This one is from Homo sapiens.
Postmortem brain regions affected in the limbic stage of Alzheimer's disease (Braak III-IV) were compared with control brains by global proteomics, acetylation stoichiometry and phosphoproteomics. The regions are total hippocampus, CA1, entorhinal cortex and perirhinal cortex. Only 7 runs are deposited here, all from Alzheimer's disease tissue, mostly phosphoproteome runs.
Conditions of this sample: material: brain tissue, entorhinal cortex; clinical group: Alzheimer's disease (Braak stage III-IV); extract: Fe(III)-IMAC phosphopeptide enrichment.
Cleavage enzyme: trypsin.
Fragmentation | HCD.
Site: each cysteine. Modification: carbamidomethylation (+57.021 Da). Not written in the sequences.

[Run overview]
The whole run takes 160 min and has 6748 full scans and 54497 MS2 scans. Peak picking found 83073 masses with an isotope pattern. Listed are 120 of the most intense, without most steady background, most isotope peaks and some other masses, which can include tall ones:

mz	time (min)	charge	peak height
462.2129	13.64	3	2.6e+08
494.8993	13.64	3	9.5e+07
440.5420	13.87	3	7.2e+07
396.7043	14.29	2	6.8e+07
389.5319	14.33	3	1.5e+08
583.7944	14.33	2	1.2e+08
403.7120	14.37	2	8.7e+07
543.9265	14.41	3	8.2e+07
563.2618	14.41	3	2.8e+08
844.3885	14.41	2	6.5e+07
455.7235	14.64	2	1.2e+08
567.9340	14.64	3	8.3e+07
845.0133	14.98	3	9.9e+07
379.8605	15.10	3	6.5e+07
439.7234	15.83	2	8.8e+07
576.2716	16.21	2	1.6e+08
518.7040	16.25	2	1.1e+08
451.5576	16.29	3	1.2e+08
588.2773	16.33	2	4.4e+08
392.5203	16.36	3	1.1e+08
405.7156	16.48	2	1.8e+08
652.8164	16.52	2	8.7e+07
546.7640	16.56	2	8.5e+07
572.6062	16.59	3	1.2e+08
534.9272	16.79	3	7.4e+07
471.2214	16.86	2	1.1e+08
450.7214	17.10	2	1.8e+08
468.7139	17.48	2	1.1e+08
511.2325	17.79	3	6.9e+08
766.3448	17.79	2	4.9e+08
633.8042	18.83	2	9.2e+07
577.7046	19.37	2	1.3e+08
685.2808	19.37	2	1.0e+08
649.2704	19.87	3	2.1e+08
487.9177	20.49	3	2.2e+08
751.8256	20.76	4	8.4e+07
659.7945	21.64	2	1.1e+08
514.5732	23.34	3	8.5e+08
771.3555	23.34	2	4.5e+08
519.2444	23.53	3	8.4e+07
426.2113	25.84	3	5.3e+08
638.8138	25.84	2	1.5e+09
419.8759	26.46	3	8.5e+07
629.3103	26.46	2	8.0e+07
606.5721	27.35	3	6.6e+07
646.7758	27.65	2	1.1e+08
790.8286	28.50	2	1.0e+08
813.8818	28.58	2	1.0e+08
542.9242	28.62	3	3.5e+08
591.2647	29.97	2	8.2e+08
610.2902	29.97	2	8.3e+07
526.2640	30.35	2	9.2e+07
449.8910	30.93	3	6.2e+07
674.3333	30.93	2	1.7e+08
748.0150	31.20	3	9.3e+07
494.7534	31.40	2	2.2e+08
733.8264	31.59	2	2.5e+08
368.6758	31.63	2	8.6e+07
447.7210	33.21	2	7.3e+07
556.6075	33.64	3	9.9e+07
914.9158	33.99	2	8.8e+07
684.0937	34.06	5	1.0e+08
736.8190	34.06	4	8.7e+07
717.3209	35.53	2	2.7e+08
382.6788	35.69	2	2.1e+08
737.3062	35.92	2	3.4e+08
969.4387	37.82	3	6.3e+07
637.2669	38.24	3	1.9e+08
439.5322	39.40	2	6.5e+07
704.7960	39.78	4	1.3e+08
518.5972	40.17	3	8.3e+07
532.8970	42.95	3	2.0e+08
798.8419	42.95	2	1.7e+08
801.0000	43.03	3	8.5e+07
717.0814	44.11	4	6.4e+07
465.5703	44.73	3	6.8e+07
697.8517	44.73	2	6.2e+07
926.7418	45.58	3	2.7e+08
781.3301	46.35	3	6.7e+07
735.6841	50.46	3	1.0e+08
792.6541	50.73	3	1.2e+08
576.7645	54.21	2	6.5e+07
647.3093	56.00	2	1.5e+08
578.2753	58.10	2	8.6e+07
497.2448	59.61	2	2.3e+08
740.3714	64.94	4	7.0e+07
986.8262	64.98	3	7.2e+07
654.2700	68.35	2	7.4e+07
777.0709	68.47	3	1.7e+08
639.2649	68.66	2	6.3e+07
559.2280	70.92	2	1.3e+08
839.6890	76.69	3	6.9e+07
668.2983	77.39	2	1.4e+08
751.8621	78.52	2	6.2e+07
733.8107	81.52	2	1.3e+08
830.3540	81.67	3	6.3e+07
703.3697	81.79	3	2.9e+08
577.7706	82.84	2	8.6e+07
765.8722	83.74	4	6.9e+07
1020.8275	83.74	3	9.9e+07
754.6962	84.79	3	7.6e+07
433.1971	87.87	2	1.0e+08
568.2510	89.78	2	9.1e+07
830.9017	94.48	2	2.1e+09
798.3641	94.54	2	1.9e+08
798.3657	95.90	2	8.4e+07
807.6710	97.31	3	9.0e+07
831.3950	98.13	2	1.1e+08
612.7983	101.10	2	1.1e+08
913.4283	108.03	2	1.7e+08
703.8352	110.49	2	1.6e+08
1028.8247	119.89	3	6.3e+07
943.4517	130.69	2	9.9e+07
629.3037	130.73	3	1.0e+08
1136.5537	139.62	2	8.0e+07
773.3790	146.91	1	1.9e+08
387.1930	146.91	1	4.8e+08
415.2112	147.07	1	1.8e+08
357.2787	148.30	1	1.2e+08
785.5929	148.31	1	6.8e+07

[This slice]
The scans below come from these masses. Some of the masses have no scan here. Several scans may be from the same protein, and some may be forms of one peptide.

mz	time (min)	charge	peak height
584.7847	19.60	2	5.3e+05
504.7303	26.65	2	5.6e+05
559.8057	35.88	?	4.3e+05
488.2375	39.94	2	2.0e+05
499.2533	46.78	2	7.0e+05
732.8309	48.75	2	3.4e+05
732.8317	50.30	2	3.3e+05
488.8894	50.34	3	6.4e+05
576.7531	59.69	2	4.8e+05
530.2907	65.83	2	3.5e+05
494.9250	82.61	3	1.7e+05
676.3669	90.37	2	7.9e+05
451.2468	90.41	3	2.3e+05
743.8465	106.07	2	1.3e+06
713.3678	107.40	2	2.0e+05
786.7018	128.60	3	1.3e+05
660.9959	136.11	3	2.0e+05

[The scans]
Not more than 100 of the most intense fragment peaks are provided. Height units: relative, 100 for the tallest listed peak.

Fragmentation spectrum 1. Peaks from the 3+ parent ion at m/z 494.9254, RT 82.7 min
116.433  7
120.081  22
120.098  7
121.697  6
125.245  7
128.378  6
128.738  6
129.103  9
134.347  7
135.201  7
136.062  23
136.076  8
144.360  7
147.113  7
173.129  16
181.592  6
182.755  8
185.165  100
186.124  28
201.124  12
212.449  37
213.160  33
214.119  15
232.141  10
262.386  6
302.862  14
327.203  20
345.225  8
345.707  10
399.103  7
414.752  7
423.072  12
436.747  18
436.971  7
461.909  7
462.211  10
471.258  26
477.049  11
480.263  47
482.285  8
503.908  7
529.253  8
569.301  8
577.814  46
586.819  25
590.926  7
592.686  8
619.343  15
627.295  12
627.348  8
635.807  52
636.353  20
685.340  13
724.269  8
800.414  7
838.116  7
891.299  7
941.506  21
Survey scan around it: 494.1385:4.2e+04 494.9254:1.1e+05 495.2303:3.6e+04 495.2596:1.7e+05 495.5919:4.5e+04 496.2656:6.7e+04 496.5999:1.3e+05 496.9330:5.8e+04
Annotation:
- 232.141: y(2) +GR
- 345.225: y(3) +L
- 482.285: y(4) +H
- 619.343: y(5) +H
- 529.253: y(9)++
- 635.807: y(11)++ +NV
- 685.340: y(12)++ +V
- 213.160: b(2) +IV
- 327.203: b(3) +N
- 436.747: y(8)-H3PO4++
- 480.263: y(9)-H3PO4++
- 586.819: y(11)-H3PO4++
- 627.295: y(11)-NH3++
- 636.353: y(12)-H3PO4++
- 185.165: a(2)
- 186.124: internal VN-CO
- 214.119: internal VN
Best match: IVNVSS(ph)LAHHLGR (very likely, 95%)
Source protein: Retinol dehydrogenase 11 (RDH11, Q8TC12)

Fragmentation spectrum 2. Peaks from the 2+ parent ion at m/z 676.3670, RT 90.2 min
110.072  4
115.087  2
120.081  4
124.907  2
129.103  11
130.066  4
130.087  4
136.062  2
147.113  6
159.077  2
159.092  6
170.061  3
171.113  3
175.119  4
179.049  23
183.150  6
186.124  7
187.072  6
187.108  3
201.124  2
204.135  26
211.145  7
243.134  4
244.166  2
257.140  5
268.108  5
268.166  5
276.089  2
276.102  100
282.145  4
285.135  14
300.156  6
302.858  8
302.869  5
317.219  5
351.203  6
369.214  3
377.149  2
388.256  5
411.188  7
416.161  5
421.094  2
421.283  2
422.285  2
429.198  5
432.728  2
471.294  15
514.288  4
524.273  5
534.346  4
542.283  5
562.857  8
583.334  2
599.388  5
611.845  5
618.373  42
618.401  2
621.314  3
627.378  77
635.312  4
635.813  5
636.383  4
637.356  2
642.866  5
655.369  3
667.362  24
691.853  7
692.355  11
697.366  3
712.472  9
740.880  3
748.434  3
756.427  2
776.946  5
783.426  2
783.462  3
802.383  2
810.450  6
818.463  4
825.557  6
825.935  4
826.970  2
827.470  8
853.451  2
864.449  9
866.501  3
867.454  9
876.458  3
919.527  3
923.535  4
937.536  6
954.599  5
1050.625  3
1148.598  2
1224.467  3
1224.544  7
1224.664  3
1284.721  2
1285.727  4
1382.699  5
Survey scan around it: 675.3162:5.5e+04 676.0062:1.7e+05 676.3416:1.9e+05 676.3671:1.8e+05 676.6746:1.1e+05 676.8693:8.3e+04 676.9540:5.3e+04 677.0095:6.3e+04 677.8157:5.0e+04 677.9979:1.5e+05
Annotation:
- 147.113: y(1) +K
- 204.135: y(2) +G
- 317.219: y(3) +I
- 388.256: y(4) +A
- 697.366: y(6) +KT(ph)
- 810.450: y(7) +L
- 923.535: y(8) +L
- 583.334: y(10)++ +LE
- 611.845: y(11)++ +G
- 187.072: b(2) +EG
- 300.156: b(3) +L
- 429.198: b(4) +E
- 542.283: b(5) +L
- 655.369: b(6) +L
- 783.462: b(7) +K
- 1148.598: b(10) +T(ph)AI
- 129.103: y(1)-H2O
- 130.087: y(1)-NH3
- 186.124: y(2)-H2O
- 187.108: y(2)-NH3
- 471.294: y(5)-H3PO4
- 599.388: y(6)-H3PO4
- 712.472: y(7)-H3PO4
- 825.557: y(8)-H3PO4
- 954.599: y(9)-H3PO4
- 534.346: y(10)-H3PO4++
- 562.857: y(11)-H3PO4++
- 282.145: b(3)-H2O
- 411.188: b(4)-H2O
- 524.273: b(5)-H2O
- 637.356: b(6)-H2O
- 866.501: b(8)-H3PO4
- 937.536: b(9)-H3PO4
- 1050.625: b(10)-H3PO4
- 159.077: a(2)
- 514.288: a(5)
- 627.378: parent-H3PO4++
- 667.362: parent-H2O++
Best match: EGLELLKT(ph)AIGK (near certain, 99%)
Source protein: Alpha-enolase (ENO1, P06733)

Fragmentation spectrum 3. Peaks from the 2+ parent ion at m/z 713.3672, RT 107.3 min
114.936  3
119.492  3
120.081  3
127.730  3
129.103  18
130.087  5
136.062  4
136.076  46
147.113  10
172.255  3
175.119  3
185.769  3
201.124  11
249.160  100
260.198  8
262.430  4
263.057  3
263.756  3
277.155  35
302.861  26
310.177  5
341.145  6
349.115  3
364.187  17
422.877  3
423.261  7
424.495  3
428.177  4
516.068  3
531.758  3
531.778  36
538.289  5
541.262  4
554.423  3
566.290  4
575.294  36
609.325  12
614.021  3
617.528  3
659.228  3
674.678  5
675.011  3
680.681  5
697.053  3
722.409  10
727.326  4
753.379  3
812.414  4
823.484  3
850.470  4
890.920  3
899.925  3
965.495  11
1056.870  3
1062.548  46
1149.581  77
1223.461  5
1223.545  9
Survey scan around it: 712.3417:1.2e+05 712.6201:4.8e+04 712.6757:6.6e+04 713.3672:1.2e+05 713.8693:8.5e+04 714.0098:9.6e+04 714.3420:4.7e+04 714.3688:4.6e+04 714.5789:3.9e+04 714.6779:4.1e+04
Annotation:
- 147.113: y(1) +K
- 310.177: y(2) +Y
- 423.261: y(3) +L
- 538.289: y(4) +D
- 609.325: y(5) +A
- 722.409: y(6) +L
- 850.470: y(7) +Q
- 965.495: y(8) +D
- 1062.548: y(9) +P
- 531.778: y(9)++
- 1149.581: y(10) +S
- 575.294: y(10)++
- 277.155: b(2) +YI
- 364.187: b(3) +S
- 129.103: y(1)-H2O
- 130.087: y(1)-NH3
- 566.290: y(10)-H2O++
- 249.160: a(2)
- 201.124: internal IS
- 341.145: internal PDQ
- 428.177: internal SPDQ
- 136.076: Y immonium
Best match: YISPDQLADLYK (near certain, 99%)
Source protein: Alpha-enolase (ENO1, P06733)

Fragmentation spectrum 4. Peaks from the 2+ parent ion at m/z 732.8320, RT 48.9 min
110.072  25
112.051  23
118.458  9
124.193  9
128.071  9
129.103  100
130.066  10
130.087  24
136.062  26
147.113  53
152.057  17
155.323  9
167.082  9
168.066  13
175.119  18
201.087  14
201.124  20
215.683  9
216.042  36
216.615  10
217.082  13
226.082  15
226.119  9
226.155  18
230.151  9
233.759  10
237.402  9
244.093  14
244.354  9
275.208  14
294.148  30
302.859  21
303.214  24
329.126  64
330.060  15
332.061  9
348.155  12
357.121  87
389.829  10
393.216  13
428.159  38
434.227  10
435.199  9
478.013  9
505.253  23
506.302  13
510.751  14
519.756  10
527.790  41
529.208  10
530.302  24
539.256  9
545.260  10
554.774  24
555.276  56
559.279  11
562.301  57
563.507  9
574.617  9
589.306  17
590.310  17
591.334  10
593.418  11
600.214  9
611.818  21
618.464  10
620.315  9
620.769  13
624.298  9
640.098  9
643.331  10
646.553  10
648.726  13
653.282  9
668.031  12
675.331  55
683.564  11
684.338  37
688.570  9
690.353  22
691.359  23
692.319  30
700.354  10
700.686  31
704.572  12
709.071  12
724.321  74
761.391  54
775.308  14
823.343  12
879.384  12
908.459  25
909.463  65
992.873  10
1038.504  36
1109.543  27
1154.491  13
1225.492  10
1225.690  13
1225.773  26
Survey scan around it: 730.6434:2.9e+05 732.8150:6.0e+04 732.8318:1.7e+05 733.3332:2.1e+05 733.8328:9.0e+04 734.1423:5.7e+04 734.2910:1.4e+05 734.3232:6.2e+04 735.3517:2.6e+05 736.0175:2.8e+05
Annotation:
- 147.113: y(1) +K
- 303.214: y(2) +R
- 589.306: y(5) +GND
- 690.353: y(6) +T
- 761.391: y(7) +A
- 908.459: y(8) +F
- 554.774: y(10)++ +AE
- 357.121: b(2) +Y(ph)L
- 428.159: b(3) +A
- 775.308: b(6) +EFA
- 129.103: y(1)-H2O
- 130.087: y(1)-NH3
- 216.042: a(1)
- 329.126: a(2)
- 724.321: parent-NH3++
- 348.155: internal AEF
Best match: Y(ph)LAEFATGNDRK (near certain, 98%)
Source protein: 14-3-3 protein epsilon (YWHAE, P62258)

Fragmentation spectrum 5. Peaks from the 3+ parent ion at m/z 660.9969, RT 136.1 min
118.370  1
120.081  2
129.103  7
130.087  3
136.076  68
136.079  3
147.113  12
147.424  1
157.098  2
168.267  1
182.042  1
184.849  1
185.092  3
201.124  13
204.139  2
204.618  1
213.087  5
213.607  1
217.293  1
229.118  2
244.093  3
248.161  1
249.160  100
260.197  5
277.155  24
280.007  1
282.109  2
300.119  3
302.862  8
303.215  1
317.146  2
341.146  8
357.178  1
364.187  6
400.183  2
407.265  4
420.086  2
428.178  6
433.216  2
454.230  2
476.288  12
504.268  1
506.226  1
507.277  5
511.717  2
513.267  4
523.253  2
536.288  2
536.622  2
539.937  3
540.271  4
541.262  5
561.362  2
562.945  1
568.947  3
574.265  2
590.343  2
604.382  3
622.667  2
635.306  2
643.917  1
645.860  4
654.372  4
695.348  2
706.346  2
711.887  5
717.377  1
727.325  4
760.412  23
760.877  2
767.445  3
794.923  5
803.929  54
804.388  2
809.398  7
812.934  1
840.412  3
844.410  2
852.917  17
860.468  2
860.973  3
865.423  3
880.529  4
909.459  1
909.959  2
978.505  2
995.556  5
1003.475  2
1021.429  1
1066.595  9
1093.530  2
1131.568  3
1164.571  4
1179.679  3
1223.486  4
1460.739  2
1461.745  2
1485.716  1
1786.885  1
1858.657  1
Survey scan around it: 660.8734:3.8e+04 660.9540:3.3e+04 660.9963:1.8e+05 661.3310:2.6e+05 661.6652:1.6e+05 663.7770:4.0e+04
Against scan 3, this peptide measures about 555.25 Da heavier. Shared peaks include that scan's b(2), b(3) and y(1). Shifted by that mass, divided by the ion's charge: that scan's y(2) to 865.423 (y(6) here), y(3) to 978.505 (y(7) here), y(4) to 1093.530 (y(8) here), y(5) to 1164.571 (y(9) here), y(9)++ to 809.398 (y(13)++ here).
Annotation:
- 147.113: y(1) +K
- 260.197: y(2) +I
- 407.265: y(3) +F
- 204.139: y(3)++
- 574.265: y(4) +S(ph)
- 865.423: y(6) +YK
- 433.216: y(6)++
- 978.505: y(7) +L
- 1093.530: y(8) +D
- 1164.571: y(9) +A
- 760.877: y(12)++ +DQL
- 809.398: y(13)++ +P
- 539.937: y(13)+++
- 852.917: y(14)++ +S
- 568.947: y(14)+++
- 909.459: y(15)++ +I
- 277.155: b(2) +YI
- 364.187: b(3) +S
- 1003.475: b(9)
- 129.103: y(1)-H2O
- 130.087: y(1)-NH3
- 476.288: y(4)-H3PO4
- 604.382: y(5)-H3PO4
- 767.445: y(6)-H3PO4
- 880.529: y(7)-H3PO4
- 995.556: y(8)-H3PO4
- 1066.595: y(9)-H3PO4
- 1179.679: y(10)-H3PO4
- 590.343: y(10)-H3PO4++
- 654.372: y(11)-H3PO4++
- 711.887: y(12)-H3PO4++
- 760.412: y(13)-H3PO4++
- 803.929: y(14)-H3PO4++
- 844.410: y(14)-NH3++
- 860.468: y(15)-H3PO4++
- 249.160: a(2)
- 157.098: internal SP-CO
- 185.092: internal SP
- 201.124: internal IS
- 213.087: internal PD
- 229.118: internal DL
- 244.093: internal DQ
- 282.109: internal SPD-H2O
- 300.119: internal SPD
- 341.146: internal PDQ
- 357.178: internal DQL
- 428.178: internal SPDQ
- 454.230: internal PDQL
- 120.081: F immonium
- 136.076: Y immonium
- 540.271: y(13)+++ M+1
- 860.973: y(15)-H3PO4++ M+1
- 909.959: y(15)++ M+1
Best match: YISPDQLADLYKS(ph)FIK (near certain, 99%)
Source protein: Alpha-enolase (ENO1, P06733)

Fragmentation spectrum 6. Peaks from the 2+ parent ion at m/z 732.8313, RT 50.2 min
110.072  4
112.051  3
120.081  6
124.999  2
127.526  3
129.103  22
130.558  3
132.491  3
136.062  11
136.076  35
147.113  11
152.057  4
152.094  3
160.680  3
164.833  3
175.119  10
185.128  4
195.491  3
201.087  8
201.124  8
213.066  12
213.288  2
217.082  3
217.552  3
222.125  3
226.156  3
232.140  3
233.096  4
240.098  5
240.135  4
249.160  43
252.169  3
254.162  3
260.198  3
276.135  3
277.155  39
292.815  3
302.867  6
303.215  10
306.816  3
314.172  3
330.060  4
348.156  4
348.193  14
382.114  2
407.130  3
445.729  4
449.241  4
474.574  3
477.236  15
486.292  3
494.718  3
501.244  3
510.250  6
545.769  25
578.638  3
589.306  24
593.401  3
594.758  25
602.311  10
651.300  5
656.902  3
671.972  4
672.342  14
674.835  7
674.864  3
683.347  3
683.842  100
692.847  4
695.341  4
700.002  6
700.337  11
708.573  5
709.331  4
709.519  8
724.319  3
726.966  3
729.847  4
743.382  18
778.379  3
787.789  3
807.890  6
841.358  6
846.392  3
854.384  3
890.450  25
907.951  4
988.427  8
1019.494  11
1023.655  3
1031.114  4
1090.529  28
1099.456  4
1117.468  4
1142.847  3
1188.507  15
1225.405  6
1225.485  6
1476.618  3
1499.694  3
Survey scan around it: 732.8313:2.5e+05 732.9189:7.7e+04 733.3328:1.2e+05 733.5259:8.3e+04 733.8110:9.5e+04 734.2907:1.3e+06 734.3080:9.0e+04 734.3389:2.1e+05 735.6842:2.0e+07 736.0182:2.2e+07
The same precursor as scan 4. A modification may sit on another residue here, which would move the fragments between the two sites. Shared peaks include scan 4's y(1), y(2) and y(5).
Annotation:
- 147.113: y(1) +K
- 303.215: y(2) +R
- 589.306: y(5) +GND
- 841.358: y(7) +AT(ph)
- 988.427: y(8) +F
- 494.718: y(8)++
- 1117.468: y(9) +E
- 1188.507: y(10) +A
- 594.758: y(10)++
- 651.300: y(11)++ +L
- 277.155: b(2) +YL
- 348.193: b(3) +A
- 477.236: b(4) +E
- 695.341: b(6) +FA
- 129.103: y(1)-H2O
- 672.342: y(6)-H3PO4
- 743.382: y(7)-H3PO4
- 890.450: y(8)-H3PO4
- 445.729: y(8)-H3PO4++
- 1019.494: y(9)-H3PO4
- 1099.456: y(9)-H2O
- 510.250: y(9)-H3PO4++
- 1090.529: y(10)-H3PO4
- 545.769: y(10)-H3PO4++
- 602.311: y(11)-H3PO4++
- 778.379: b(7)-H3PO4
- 249.160: a(2)
- 449.241: a(4)
- 683.842: parent-H3PO4++
- 724.319: parent-NH3++
- 185.128: internal LA
- 201.087: internal AE
- 314.172: internal LAE
- 348.156: internal AEF
- 120.081: F immonium
- 136.076: Y immonium
Best match: YLAEFAT(ph)GNDRK (near certain, 99%)
Source protein: 14-3-3 protein epsilon (YWHAE, P62258)

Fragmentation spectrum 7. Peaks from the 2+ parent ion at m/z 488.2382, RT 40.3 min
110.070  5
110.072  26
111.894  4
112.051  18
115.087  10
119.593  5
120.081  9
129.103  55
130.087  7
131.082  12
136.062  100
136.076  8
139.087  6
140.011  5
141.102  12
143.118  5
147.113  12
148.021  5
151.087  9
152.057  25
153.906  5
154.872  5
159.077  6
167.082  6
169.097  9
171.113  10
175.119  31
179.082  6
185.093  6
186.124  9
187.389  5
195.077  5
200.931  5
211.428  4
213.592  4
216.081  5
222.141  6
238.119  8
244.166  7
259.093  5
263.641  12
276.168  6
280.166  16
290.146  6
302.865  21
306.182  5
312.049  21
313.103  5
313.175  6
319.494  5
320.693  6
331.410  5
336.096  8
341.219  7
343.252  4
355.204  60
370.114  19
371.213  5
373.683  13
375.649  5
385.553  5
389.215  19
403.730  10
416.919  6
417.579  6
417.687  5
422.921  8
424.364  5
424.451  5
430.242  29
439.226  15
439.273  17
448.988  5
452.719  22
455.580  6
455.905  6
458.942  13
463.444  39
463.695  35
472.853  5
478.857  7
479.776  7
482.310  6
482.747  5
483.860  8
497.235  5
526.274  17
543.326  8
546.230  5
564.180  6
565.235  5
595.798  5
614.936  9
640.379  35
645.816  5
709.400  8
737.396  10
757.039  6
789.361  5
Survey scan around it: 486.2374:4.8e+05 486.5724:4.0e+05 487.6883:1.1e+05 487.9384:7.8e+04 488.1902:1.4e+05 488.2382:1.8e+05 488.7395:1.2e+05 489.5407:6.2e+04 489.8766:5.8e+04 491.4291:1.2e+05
Annotation:
- 175.119: y(1) +R
- 276.168: y(2) +T
- 430.242: y(4) +GP
- 543.326: y(5) +L
- 640.379: y(6) +P
- 320.693: y(6)++
- 452.719: y(8)++ +PS(ph)
- 169.097: b(2) +AP
- 336.096: b(3) +S(ph)
- 546.230: b(5) +PL
- 709.400: y(7)-H3PO4
- 789.361: y(7)-H2O
- 403.730: y(8)-H3PO4++
- 151.087: b(2)-H2O
- 238.119: b(3)-H3PO4
- 141.102: a(2)
Best match: APS(ph)PLGPTR (near certain, 99%)
Source protein: Fanconi anemia core complex-associated protein 100 (FAAP100, Q0VG06)

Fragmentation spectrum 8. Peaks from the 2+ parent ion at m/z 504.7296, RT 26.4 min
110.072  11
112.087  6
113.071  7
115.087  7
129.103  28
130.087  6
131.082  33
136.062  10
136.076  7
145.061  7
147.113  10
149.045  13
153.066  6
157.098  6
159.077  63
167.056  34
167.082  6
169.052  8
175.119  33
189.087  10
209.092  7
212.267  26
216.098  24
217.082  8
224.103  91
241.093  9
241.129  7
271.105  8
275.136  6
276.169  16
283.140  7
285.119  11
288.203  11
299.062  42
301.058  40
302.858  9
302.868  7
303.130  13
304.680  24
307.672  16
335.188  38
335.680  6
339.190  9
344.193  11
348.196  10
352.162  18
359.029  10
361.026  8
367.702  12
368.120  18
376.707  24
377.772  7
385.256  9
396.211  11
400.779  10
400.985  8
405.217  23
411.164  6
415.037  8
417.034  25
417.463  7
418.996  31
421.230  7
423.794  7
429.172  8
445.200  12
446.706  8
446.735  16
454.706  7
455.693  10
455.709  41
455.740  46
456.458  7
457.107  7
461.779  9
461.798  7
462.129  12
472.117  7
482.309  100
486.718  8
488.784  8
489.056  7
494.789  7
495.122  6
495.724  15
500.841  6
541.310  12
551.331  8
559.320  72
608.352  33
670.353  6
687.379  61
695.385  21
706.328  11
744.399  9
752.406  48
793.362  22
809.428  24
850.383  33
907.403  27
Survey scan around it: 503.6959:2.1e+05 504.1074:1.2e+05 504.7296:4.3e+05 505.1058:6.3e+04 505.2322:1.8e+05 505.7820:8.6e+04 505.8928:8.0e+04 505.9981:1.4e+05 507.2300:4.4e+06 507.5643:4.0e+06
Annotation:
- 175.119: y(1) +R
- 288.203: y(2) +L
- 385.256: y(3) +P
- 482.309: y(4) +P
- 706.328: y(6) +GS(ph)
- 793.362: y(7) +S
- 850.383: y(8) +G
- 907.403: y(9) +G
- 159.077: b(2) +TG
- 216.098: b(3) +G
- 303.130: b(4) +S
- 551.331: y(5)-H3PO4
- 276.169: y(5)-H3PO4++
- 608.352: y(6)-H3PO4
- 304.680: y(6)-H3PO4++
- 695.385: y(7)-H3PO4
- 348.196: y(7)-H3PO4++
- 752.406: y(8)-H3PO4
- 376.707: y(8)-H3PO4++
- 809.428: y(9)-H3PO4
- 405.217: y(9)-H3PO4++
- 445.200: y(9)-H2O++
- 285.119: b(4)-H2O
- 429.172: b(6)-H3PO4
- 131.082: a(2)
- 275.136: a(4)
- 455.740: parent-H3PO4++
- 495.724: parent-H2O++
- 112.087: R-NH3 immonium
Best match: TGGSGS(ph)PPLR (near certain, 99%)
Source protein: AP-4 complex accessory subunit RUSC2 (RUSC2, Q8N2Y8)

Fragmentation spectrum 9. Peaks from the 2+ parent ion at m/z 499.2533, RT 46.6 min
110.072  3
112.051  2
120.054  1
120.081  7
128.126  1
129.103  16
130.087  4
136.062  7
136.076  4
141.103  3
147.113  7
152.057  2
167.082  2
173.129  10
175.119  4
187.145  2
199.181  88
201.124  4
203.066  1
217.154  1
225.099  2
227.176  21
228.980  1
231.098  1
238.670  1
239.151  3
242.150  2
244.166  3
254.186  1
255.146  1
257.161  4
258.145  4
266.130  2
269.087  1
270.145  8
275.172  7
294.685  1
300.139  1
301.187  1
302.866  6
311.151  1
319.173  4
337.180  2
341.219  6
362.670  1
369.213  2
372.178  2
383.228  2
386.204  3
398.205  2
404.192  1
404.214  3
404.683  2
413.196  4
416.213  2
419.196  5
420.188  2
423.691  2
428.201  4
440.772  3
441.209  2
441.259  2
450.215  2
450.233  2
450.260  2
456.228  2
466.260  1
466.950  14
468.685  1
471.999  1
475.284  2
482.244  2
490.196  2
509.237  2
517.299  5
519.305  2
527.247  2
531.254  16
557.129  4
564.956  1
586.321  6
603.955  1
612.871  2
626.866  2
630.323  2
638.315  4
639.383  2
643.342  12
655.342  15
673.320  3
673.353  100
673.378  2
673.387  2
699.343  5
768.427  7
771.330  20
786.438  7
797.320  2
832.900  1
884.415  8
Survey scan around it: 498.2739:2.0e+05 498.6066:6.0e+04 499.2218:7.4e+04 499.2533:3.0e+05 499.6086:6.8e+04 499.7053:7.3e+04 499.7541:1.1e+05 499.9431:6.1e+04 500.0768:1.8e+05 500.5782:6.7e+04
Annotation:
- 147.113: y(1) +K
- 275.172: y(2) +Q
- 404.214: y(3) +E
- 517.299: y(4) +I
- 771.330: y(6) +SS(ph)
- 884.415: y(7) +I
- 227.176: b(2) +II
- 129.103: y(1)-H2O
- 130.087: y(1)-NH3
- 257.161: y(2)-H2O
- 258.145: y(2)-NH3
- 386.204: y(3)-H2O
- 586.321: y(5)-H3PO4
- 673.353: y(6)-H3PO4
- 337.180: y(6)-H3PO4++
- 786.438: y(7)-H3PO4
- 383.228: b(4)-H3PO4
- 199.181: a(2)
- 450.260: parent-H3PO4++
- 173.129: internal IS-CO
- 201.124: internal IS
Best match: IISS(ph)IEQK (very likely, 90%); alternatively IIS(ph)SIEQK (long shot, 10%)
Source protein: 14-3-3 protein epsilon (YWHAE, P62258)

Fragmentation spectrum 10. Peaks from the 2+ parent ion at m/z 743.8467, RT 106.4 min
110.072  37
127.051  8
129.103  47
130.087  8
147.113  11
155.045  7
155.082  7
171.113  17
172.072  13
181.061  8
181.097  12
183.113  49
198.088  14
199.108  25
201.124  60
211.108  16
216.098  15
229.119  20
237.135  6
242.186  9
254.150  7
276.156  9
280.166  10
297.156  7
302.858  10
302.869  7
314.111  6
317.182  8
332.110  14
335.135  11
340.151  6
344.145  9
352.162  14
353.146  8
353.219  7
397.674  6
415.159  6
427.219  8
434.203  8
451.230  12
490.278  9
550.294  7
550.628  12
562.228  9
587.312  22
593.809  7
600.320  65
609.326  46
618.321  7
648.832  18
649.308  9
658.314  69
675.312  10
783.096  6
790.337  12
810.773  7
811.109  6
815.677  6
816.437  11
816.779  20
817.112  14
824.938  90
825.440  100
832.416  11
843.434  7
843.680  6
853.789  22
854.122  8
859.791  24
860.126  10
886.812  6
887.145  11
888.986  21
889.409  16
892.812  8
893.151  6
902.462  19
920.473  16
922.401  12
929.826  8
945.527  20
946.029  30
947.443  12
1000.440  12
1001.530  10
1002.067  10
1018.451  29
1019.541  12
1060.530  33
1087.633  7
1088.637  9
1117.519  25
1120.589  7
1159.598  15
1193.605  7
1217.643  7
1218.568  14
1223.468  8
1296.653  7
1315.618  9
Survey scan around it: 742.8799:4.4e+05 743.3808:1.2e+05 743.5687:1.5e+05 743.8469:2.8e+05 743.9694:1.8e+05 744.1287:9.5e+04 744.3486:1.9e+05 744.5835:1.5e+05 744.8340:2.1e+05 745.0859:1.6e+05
Annotation:
- 147.113: y(1) +K
- 314.111: y(2) +S(ph)
- 415.159: y(3) +T
- 562.228: y(4) +F
- 675.312: y(5) +L
- 790.337: y(6) +D
- 889.409: y(7) +V
- 1018.451: y(8) +E
- 1117.519: y(9) +V
- 1218.568: y(10) +T
- 1315.618: y(11) +P
- 658.314: y(11)++
- 172.072: b(2) +GN
- 129.103: y(1)-H2O
- 130.087: y(1)-NH3
- 317.182: y(3)-H3PO4
- 920.473: y(8)-H3PO4
- 1000.440: y(8)-H2O
- 1019.541: y(9)-H3PO4
- 1120.589: y(10)-H3PO4
- 1217.643: y(11)-H3PO4
- 609.326: y(11)-H3PO4++
- 649.308: y(11)-H2O++
- 155.045: b(2)-NH3
- 352.162: b(4)-H2O
- 353.146: b(4)-NH3
- 451.230: b(5)-H2O
- 344.145: internal EVD
- 427.219: internal PTVE
Best match: GNPTVEVDLFTS(ph)K (very likely, 95%); alternatively GNPTVEVDLFT(ph)SK (long shot, 5%)
Source protein: Alpha-enolase (ENO1, P06733)

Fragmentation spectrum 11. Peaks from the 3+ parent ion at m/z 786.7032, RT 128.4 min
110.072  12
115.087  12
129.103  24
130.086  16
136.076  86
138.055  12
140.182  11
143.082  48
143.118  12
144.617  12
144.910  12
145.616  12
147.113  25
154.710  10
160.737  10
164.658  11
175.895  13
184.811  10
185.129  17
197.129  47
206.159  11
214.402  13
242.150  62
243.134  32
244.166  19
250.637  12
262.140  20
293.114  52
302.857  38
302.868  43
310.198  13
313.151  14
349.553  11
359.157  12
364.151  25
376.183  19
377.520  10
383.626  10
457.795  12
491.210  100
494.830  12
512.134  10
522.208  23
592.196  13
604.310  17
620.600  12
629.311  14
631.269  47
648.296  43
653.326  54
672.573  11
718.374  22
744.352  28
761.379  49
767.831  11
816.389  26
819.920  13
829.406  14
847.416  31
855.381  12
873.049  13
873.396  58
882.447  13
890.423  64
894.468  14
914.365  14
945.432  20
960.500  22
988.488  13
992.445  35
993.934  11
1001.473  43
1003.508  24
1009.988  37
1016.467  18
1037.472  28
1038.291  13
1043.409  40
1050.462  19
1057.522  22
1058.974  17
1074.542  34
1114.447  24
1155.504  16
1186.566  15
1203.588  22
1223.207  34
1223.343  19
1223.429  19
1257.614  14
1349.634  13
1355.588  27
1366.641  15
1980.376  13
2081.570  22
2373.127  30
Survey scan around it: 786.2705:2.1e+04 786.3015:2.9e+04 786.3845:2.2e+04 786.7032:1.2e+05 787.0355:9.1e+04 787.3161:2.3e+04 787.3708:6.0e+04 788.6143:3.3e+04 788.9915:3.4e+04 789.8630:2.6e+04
Annotation:
- 147.113: y(1) +K
- 262.140: y(2) +D
- 648.296: y(5) +RDN(deam)
- 761.379: y(6) +L
- 890.423: y(7) +E
- 1003.508: y(8) +L
- 1074.542: y(9) +A
- 1203.588: y(10) +E
- 1366.641: y(11) +Y
- 1058.974: y(19)++
- 143.082: b(2) +AA
- 242.150: b(3) +V
- 992.445: b(11)
- 1155.504: b(12) +Y
- 1355.588: b(14) +EA
- 129.103: y(1)-H2O
- 130.086: y(1)-NH3
- 359.157: y(3)-H2O
- 631.269: y(5)-NH3
- 744.352: y(6)-NH3
- 873.396: y(7)-NH3
- 1349.634: y(11)-NH3
- 1009.988: y(19)-H3PO4++
- 1050.462: y(19)-NH3++
- 894.468: b(11)-H3PO4
- 1057.522: b(12)-H3PO4
- 1186.566: b(13)-H3PO4
- 1257.614: b(14)-H3PO4
- 115.087: a(2)
- 364.151: internal YEA
- 136.076: Y immonium
Best match: AAVPS(ph)GASTGIYEALELRDN(deam)DK (very likely, 90%)
Source protein: Alpha-enolase (ENO1, P06733)

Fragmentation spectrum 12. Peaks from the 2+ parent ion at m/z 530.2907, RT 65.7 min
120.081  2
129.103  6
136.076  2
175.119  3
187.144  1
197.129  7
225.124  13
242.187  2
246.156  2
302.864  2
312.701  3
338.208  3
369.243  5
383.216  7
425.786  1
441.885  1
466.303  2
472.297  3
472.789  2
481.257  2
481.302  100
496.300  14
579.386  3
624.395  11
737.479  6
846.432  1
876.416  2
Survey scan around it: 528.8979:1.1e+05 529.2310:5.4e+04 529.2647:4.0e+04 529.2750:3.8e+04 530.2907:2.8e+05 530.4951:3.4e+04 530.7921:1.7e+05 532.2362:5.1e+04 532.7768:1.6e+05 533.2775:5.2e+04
Annotation:
- 175.119: y(1) +R
- 246.156: y(2) +A
- 383.216: y(3) +H
- 496.300: y(4) +I
- 624.395: y(5) +K
- 312.701: y(5)++
- 737.479: y(6) +L
- 369.243: y(6)++
- 425.786: y(7)++ +I
- 225.124: b(2)-H3PO4
- 338.208: b(3)-H3PO4
- 466.303: b(4)-H3PO4
- 579.386: b(5)-H3PO4
- 481.302: parent-H3PO4++
- 242.187: internal LK
Best match: (ac)-S(ph)ILKIHAR (near certain, 99%)
Source protein: Alpha-enolase (ENO1, P06733)

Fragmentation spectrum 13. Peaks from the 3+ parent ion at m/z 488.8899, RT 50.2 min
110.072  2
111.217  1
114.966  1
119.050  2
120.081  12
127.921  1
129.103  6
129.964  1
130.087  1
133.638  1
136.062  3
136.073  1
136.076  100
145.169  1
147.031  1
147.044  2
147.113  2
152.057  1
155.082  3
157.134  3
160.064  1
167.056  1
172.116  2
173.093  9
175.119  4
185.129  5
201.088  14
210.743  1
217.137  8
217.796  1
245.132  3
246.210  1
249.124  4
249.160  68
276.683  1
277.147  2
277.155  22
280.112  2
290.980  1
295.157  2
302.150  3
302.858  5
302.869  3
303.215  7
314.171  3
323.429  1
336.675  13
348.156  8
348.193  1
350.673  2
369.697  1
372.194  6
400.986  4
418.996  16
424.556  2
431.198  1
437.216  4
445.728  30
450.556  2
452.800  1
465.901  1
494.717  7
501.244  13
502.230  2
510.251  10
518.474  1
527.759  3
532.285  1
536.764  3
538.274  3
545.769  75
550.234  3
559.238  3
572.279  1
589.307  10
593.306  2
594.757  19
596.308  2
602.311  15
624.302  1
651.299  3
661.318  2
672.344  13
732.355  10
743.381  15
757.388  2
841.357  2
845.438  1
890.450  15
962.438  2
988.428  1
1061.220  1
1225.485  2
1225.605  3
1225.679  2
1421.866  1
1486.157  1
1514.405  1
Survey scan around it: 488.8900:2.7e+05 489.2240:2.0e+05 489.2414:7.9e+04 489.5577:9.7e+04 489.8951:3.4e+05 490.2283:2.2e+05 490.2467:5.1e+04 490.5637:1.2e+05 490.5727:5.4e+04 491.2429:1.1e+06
The same neutral mass as scan 6, at another charge and at about the same time. Recurring here: scan 6's y(1), y(2), y(5), y(7), y(8), y(8)++, y(10)++ and y(11)++.
Annotation:
- 147.113: y(1) +K
- 303.215: y(2) +R
- 532.285: y(4) +ND
- 589.307: y(5) +G
- 295.157: y(5)++
- 841.357: y(7) +AT(ph)
- 988.428: y(8) +F
- 494.717: y(8)++
- 559.238: y(9)++ +E
- 594.757: y(10)++ +A
- 651.299: y(11)++ +L
- 277.155: b(2) +YL
- 348.193: b(3) +A
- 624.302: b(5) +EF
- 129.103: y(1)-H2O
- 130.087: y(1)-NH3
- 572.279: y(5)-NH3
- 672.344: y(6)-H3PO4
- 336.675: y(6)-H3PO4++
- 743.381: y(7)-H3PO4
- 372.194: y(7)-H3PO4++
- 890.450: y(8)-H3PO4
- 445.728: y(8)-H3PO4++
- 510.251: y(9)-H3PO4++
- 550.234: y(9)-H2O++
- 545.769: y(10)-H3PO4++
- 602.311: y(11)-H3PO4++
- 249.160: a(2)
- 596.308: a(5)
- 157.134: internal LA-CO
- 173.093: internal AE-CO
- 185.129: internal LA
- 201.088: internal AE
- 314.171: internal LAE
- 348.156: internal AEF
- 120.081: F immonium
- 136.076: Y immonium
Best match: YLAEFAT(ph)GNDRK (near certain, 99%)
Source protein: 14-3-3 protein epsilon (YWHAE, P62258)

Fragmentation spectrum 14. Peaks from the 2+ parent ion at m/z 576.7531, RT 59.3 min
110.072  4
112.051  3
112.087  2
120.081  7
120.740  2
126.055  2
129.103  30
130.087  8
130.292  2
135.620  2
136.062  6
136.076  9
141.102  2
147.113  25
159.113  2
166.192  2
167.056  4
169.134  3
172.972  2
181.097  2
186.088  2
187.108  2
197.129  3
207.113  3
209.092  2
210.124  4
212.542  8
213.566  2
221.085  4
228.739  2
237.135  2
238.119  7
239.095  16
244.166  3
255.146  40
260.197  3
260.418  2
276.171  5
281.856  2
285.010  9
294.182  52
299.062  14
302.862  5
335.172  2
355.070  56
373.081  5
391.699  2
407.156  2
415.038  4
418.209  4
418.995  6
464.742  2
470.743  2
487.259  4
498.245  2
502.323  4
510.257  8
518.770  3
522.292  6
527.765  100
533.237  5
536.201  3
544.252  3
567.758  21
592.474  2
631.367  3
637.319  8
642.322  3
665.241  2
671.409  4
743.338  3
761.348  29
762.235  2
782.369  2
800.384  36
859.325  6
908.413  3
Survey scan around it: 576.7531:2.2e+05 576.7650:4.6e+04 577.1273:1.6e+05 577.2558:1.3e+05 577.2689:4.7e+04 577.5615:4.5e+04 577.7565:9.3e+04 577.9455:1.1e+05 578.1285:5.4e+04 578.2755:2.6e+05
Annotation:
- 147.113: y(1) +K
- 294.182: y(2) +F
- 522.292: y(4) +LD
- 637.319: y(5) +D
- 800.384: y(6) +Y
- 464.742: y(7)++ +K
- 859.325: b(7)
- 129.103: y(1)-H2O
- 130.087: y(1)-NH3
- 276.171: y(2)-H2O
- 782.369: y(6)-H2O
- 255.146: b(3)-H3PO4
- 418.209: b(4)-H3PO4
- 533.237: b(5)-H3PO4
- 761.348: b(7)-H3PO4
- 908.413: b(8)-H3PO4
- 527.765: parent-H3PO4++
- 120.081: F immonium
- 136.076: Y immonium
Best match: S(ph)GKYDLDFK (very likely, 95%)
Source protein: Alpha-enolase (ENO1, P06733)

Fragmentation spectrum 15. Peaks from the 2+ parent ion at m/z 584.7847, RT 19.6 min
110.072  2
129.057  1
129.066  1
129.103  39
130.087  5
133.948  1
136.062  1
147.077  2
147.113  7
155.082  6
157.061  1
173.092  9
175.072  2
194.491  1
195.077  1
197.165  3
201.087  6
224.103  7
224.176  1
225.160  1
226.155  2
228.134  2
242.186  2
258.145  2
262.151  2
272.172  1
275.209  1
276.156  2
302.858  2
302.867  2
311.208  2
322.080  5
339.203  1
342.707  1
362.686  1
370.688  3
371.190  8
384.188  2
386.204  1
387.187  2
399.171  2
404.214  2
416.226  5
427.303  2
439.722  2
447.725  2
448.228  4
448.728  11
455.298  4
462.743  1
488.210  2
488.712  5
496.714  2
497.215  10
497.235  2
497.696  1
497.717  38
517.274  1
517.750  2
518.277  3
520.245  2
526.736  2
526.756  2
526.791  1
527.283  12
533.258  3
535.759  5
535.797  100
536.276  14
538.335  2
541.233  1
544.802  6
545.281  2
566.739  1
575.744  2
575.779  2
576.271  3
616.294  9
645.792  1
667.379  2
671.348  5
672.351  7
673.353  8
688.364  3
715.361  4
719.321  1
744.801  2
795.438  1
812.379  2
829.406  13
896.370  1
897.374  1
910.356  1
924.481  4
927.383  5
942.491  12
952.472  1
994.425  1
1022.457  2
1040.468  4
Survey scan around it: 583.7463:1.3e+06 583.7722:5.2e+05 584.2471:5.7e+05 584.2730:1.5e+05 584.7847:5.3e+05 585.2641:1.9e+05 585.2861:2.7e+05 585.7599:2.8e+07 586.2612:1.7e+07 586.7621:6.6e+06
Annotation:
- 147.113: y(1) +K
- 276.156: y(2) +E
- 404.214: y(3) +Q
- 533.258: y(4) +E
- 927.383: y(7) +NVT(ph)
- 1040.468: y(8) +L
- 242.186: b(2) +KL
- 455.298: b(4) +NV
- 1022.457: b(8)
- 129.103: y(1)-H2O
- 130.087: y(1)-NH3
- 258.145: y(2)-H2O
- 386.204: y(3)-H2O
- 387.187: y(3)-NH3
- 616.294: y(5)-H3PO4
- 715.361: y(6)-H3PO4
- 829.406: y(7)-H3PO4
- 910.356: y(7)-NH3
- 942.491: y(8)-H3PO4
- 224.176: b(2)-H2O
- 225.160: b(2)-NH3
- 339.203: b(3)-NH3
- 538.335: b(5)-H3PO4
- 667.379: b(6)-H3PO4
- 795.438: b(7)-H3PO4
- 924.481: b(8)-H3PO4
- 462.743: b(8)-H3PO4++
- 427.303: a(4)
- 535.797: parent-H3PO4++
- 575.779: parent-H2O++
- 576.271: parent-NH3++
- 228.134: internal LN
Best match: KLNVT(ph)EQEK (near certain, 99%)
Source protein: Alpha-enolase (ENO1, P06733)

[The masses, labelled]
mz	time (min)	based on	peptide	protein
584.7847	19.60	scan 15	KLNVT(ph)EQEK	ENO1
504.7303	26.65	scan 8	TGGSGS(ph)PPLR	RUSC2
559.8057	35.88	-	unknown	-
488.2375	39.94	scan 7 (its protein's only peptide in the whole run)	APS(ph)PLGPTR	FAAP100 (rests on one peptide)
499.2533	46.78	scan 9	IISS(ph)IEQK (site uncertain)	YWHAE
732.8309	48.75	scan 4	Y(ph)LAEFATGNDRK	YWHAE
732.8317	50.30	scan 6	YLAEFAT(ph)GNDRK	YWHAE
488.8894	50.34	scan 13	YLAEFAT(ph)GNDRK	YWHAE
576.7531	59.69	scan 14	S(ph)GKYDLDFK	ENO1
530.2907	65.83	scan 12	(ac)-S(ph)ILKIHAR	ENO1
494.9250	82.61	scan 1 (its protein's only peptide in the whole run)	IVNVSS(ph)LAHHLGR	RDH11 (rests on one peptide)
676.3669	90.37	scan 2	EGLELLKT(ph)AIGK	ENO1
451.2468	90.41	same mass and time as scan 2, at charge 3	EGLELLKT(ph)AIGK	ENO1
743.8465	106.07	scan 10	GNPTVEVDLFTS(ph)K (site uncertain)	ENO1
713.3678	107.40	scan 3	YISPDQLADLYK	ENO1
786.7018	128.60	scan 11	AAVPS(ph)GASTGIYEALELRDN(deam)DK	ENO1
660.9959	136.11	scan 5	YISPDQLADLYKS(ph)FIK	ENO1

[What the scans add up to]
- Scans 2, 3, 5, 10, 11, 12, 14 and 15: 8 peptides of Alpha-enolase (ENO1, P06733). These scans cover residues 2-9, 16-28, 33-54, 81-89, 222-233, 254-262 and 270-285 of its 434 residues.
- Scans 4, 6, 9 and 13: 2 peptides of 14-3-3 protein epsilon (YWHAE, P62258). These scans cover residues 62-69 and 131-142 of its 255 residues.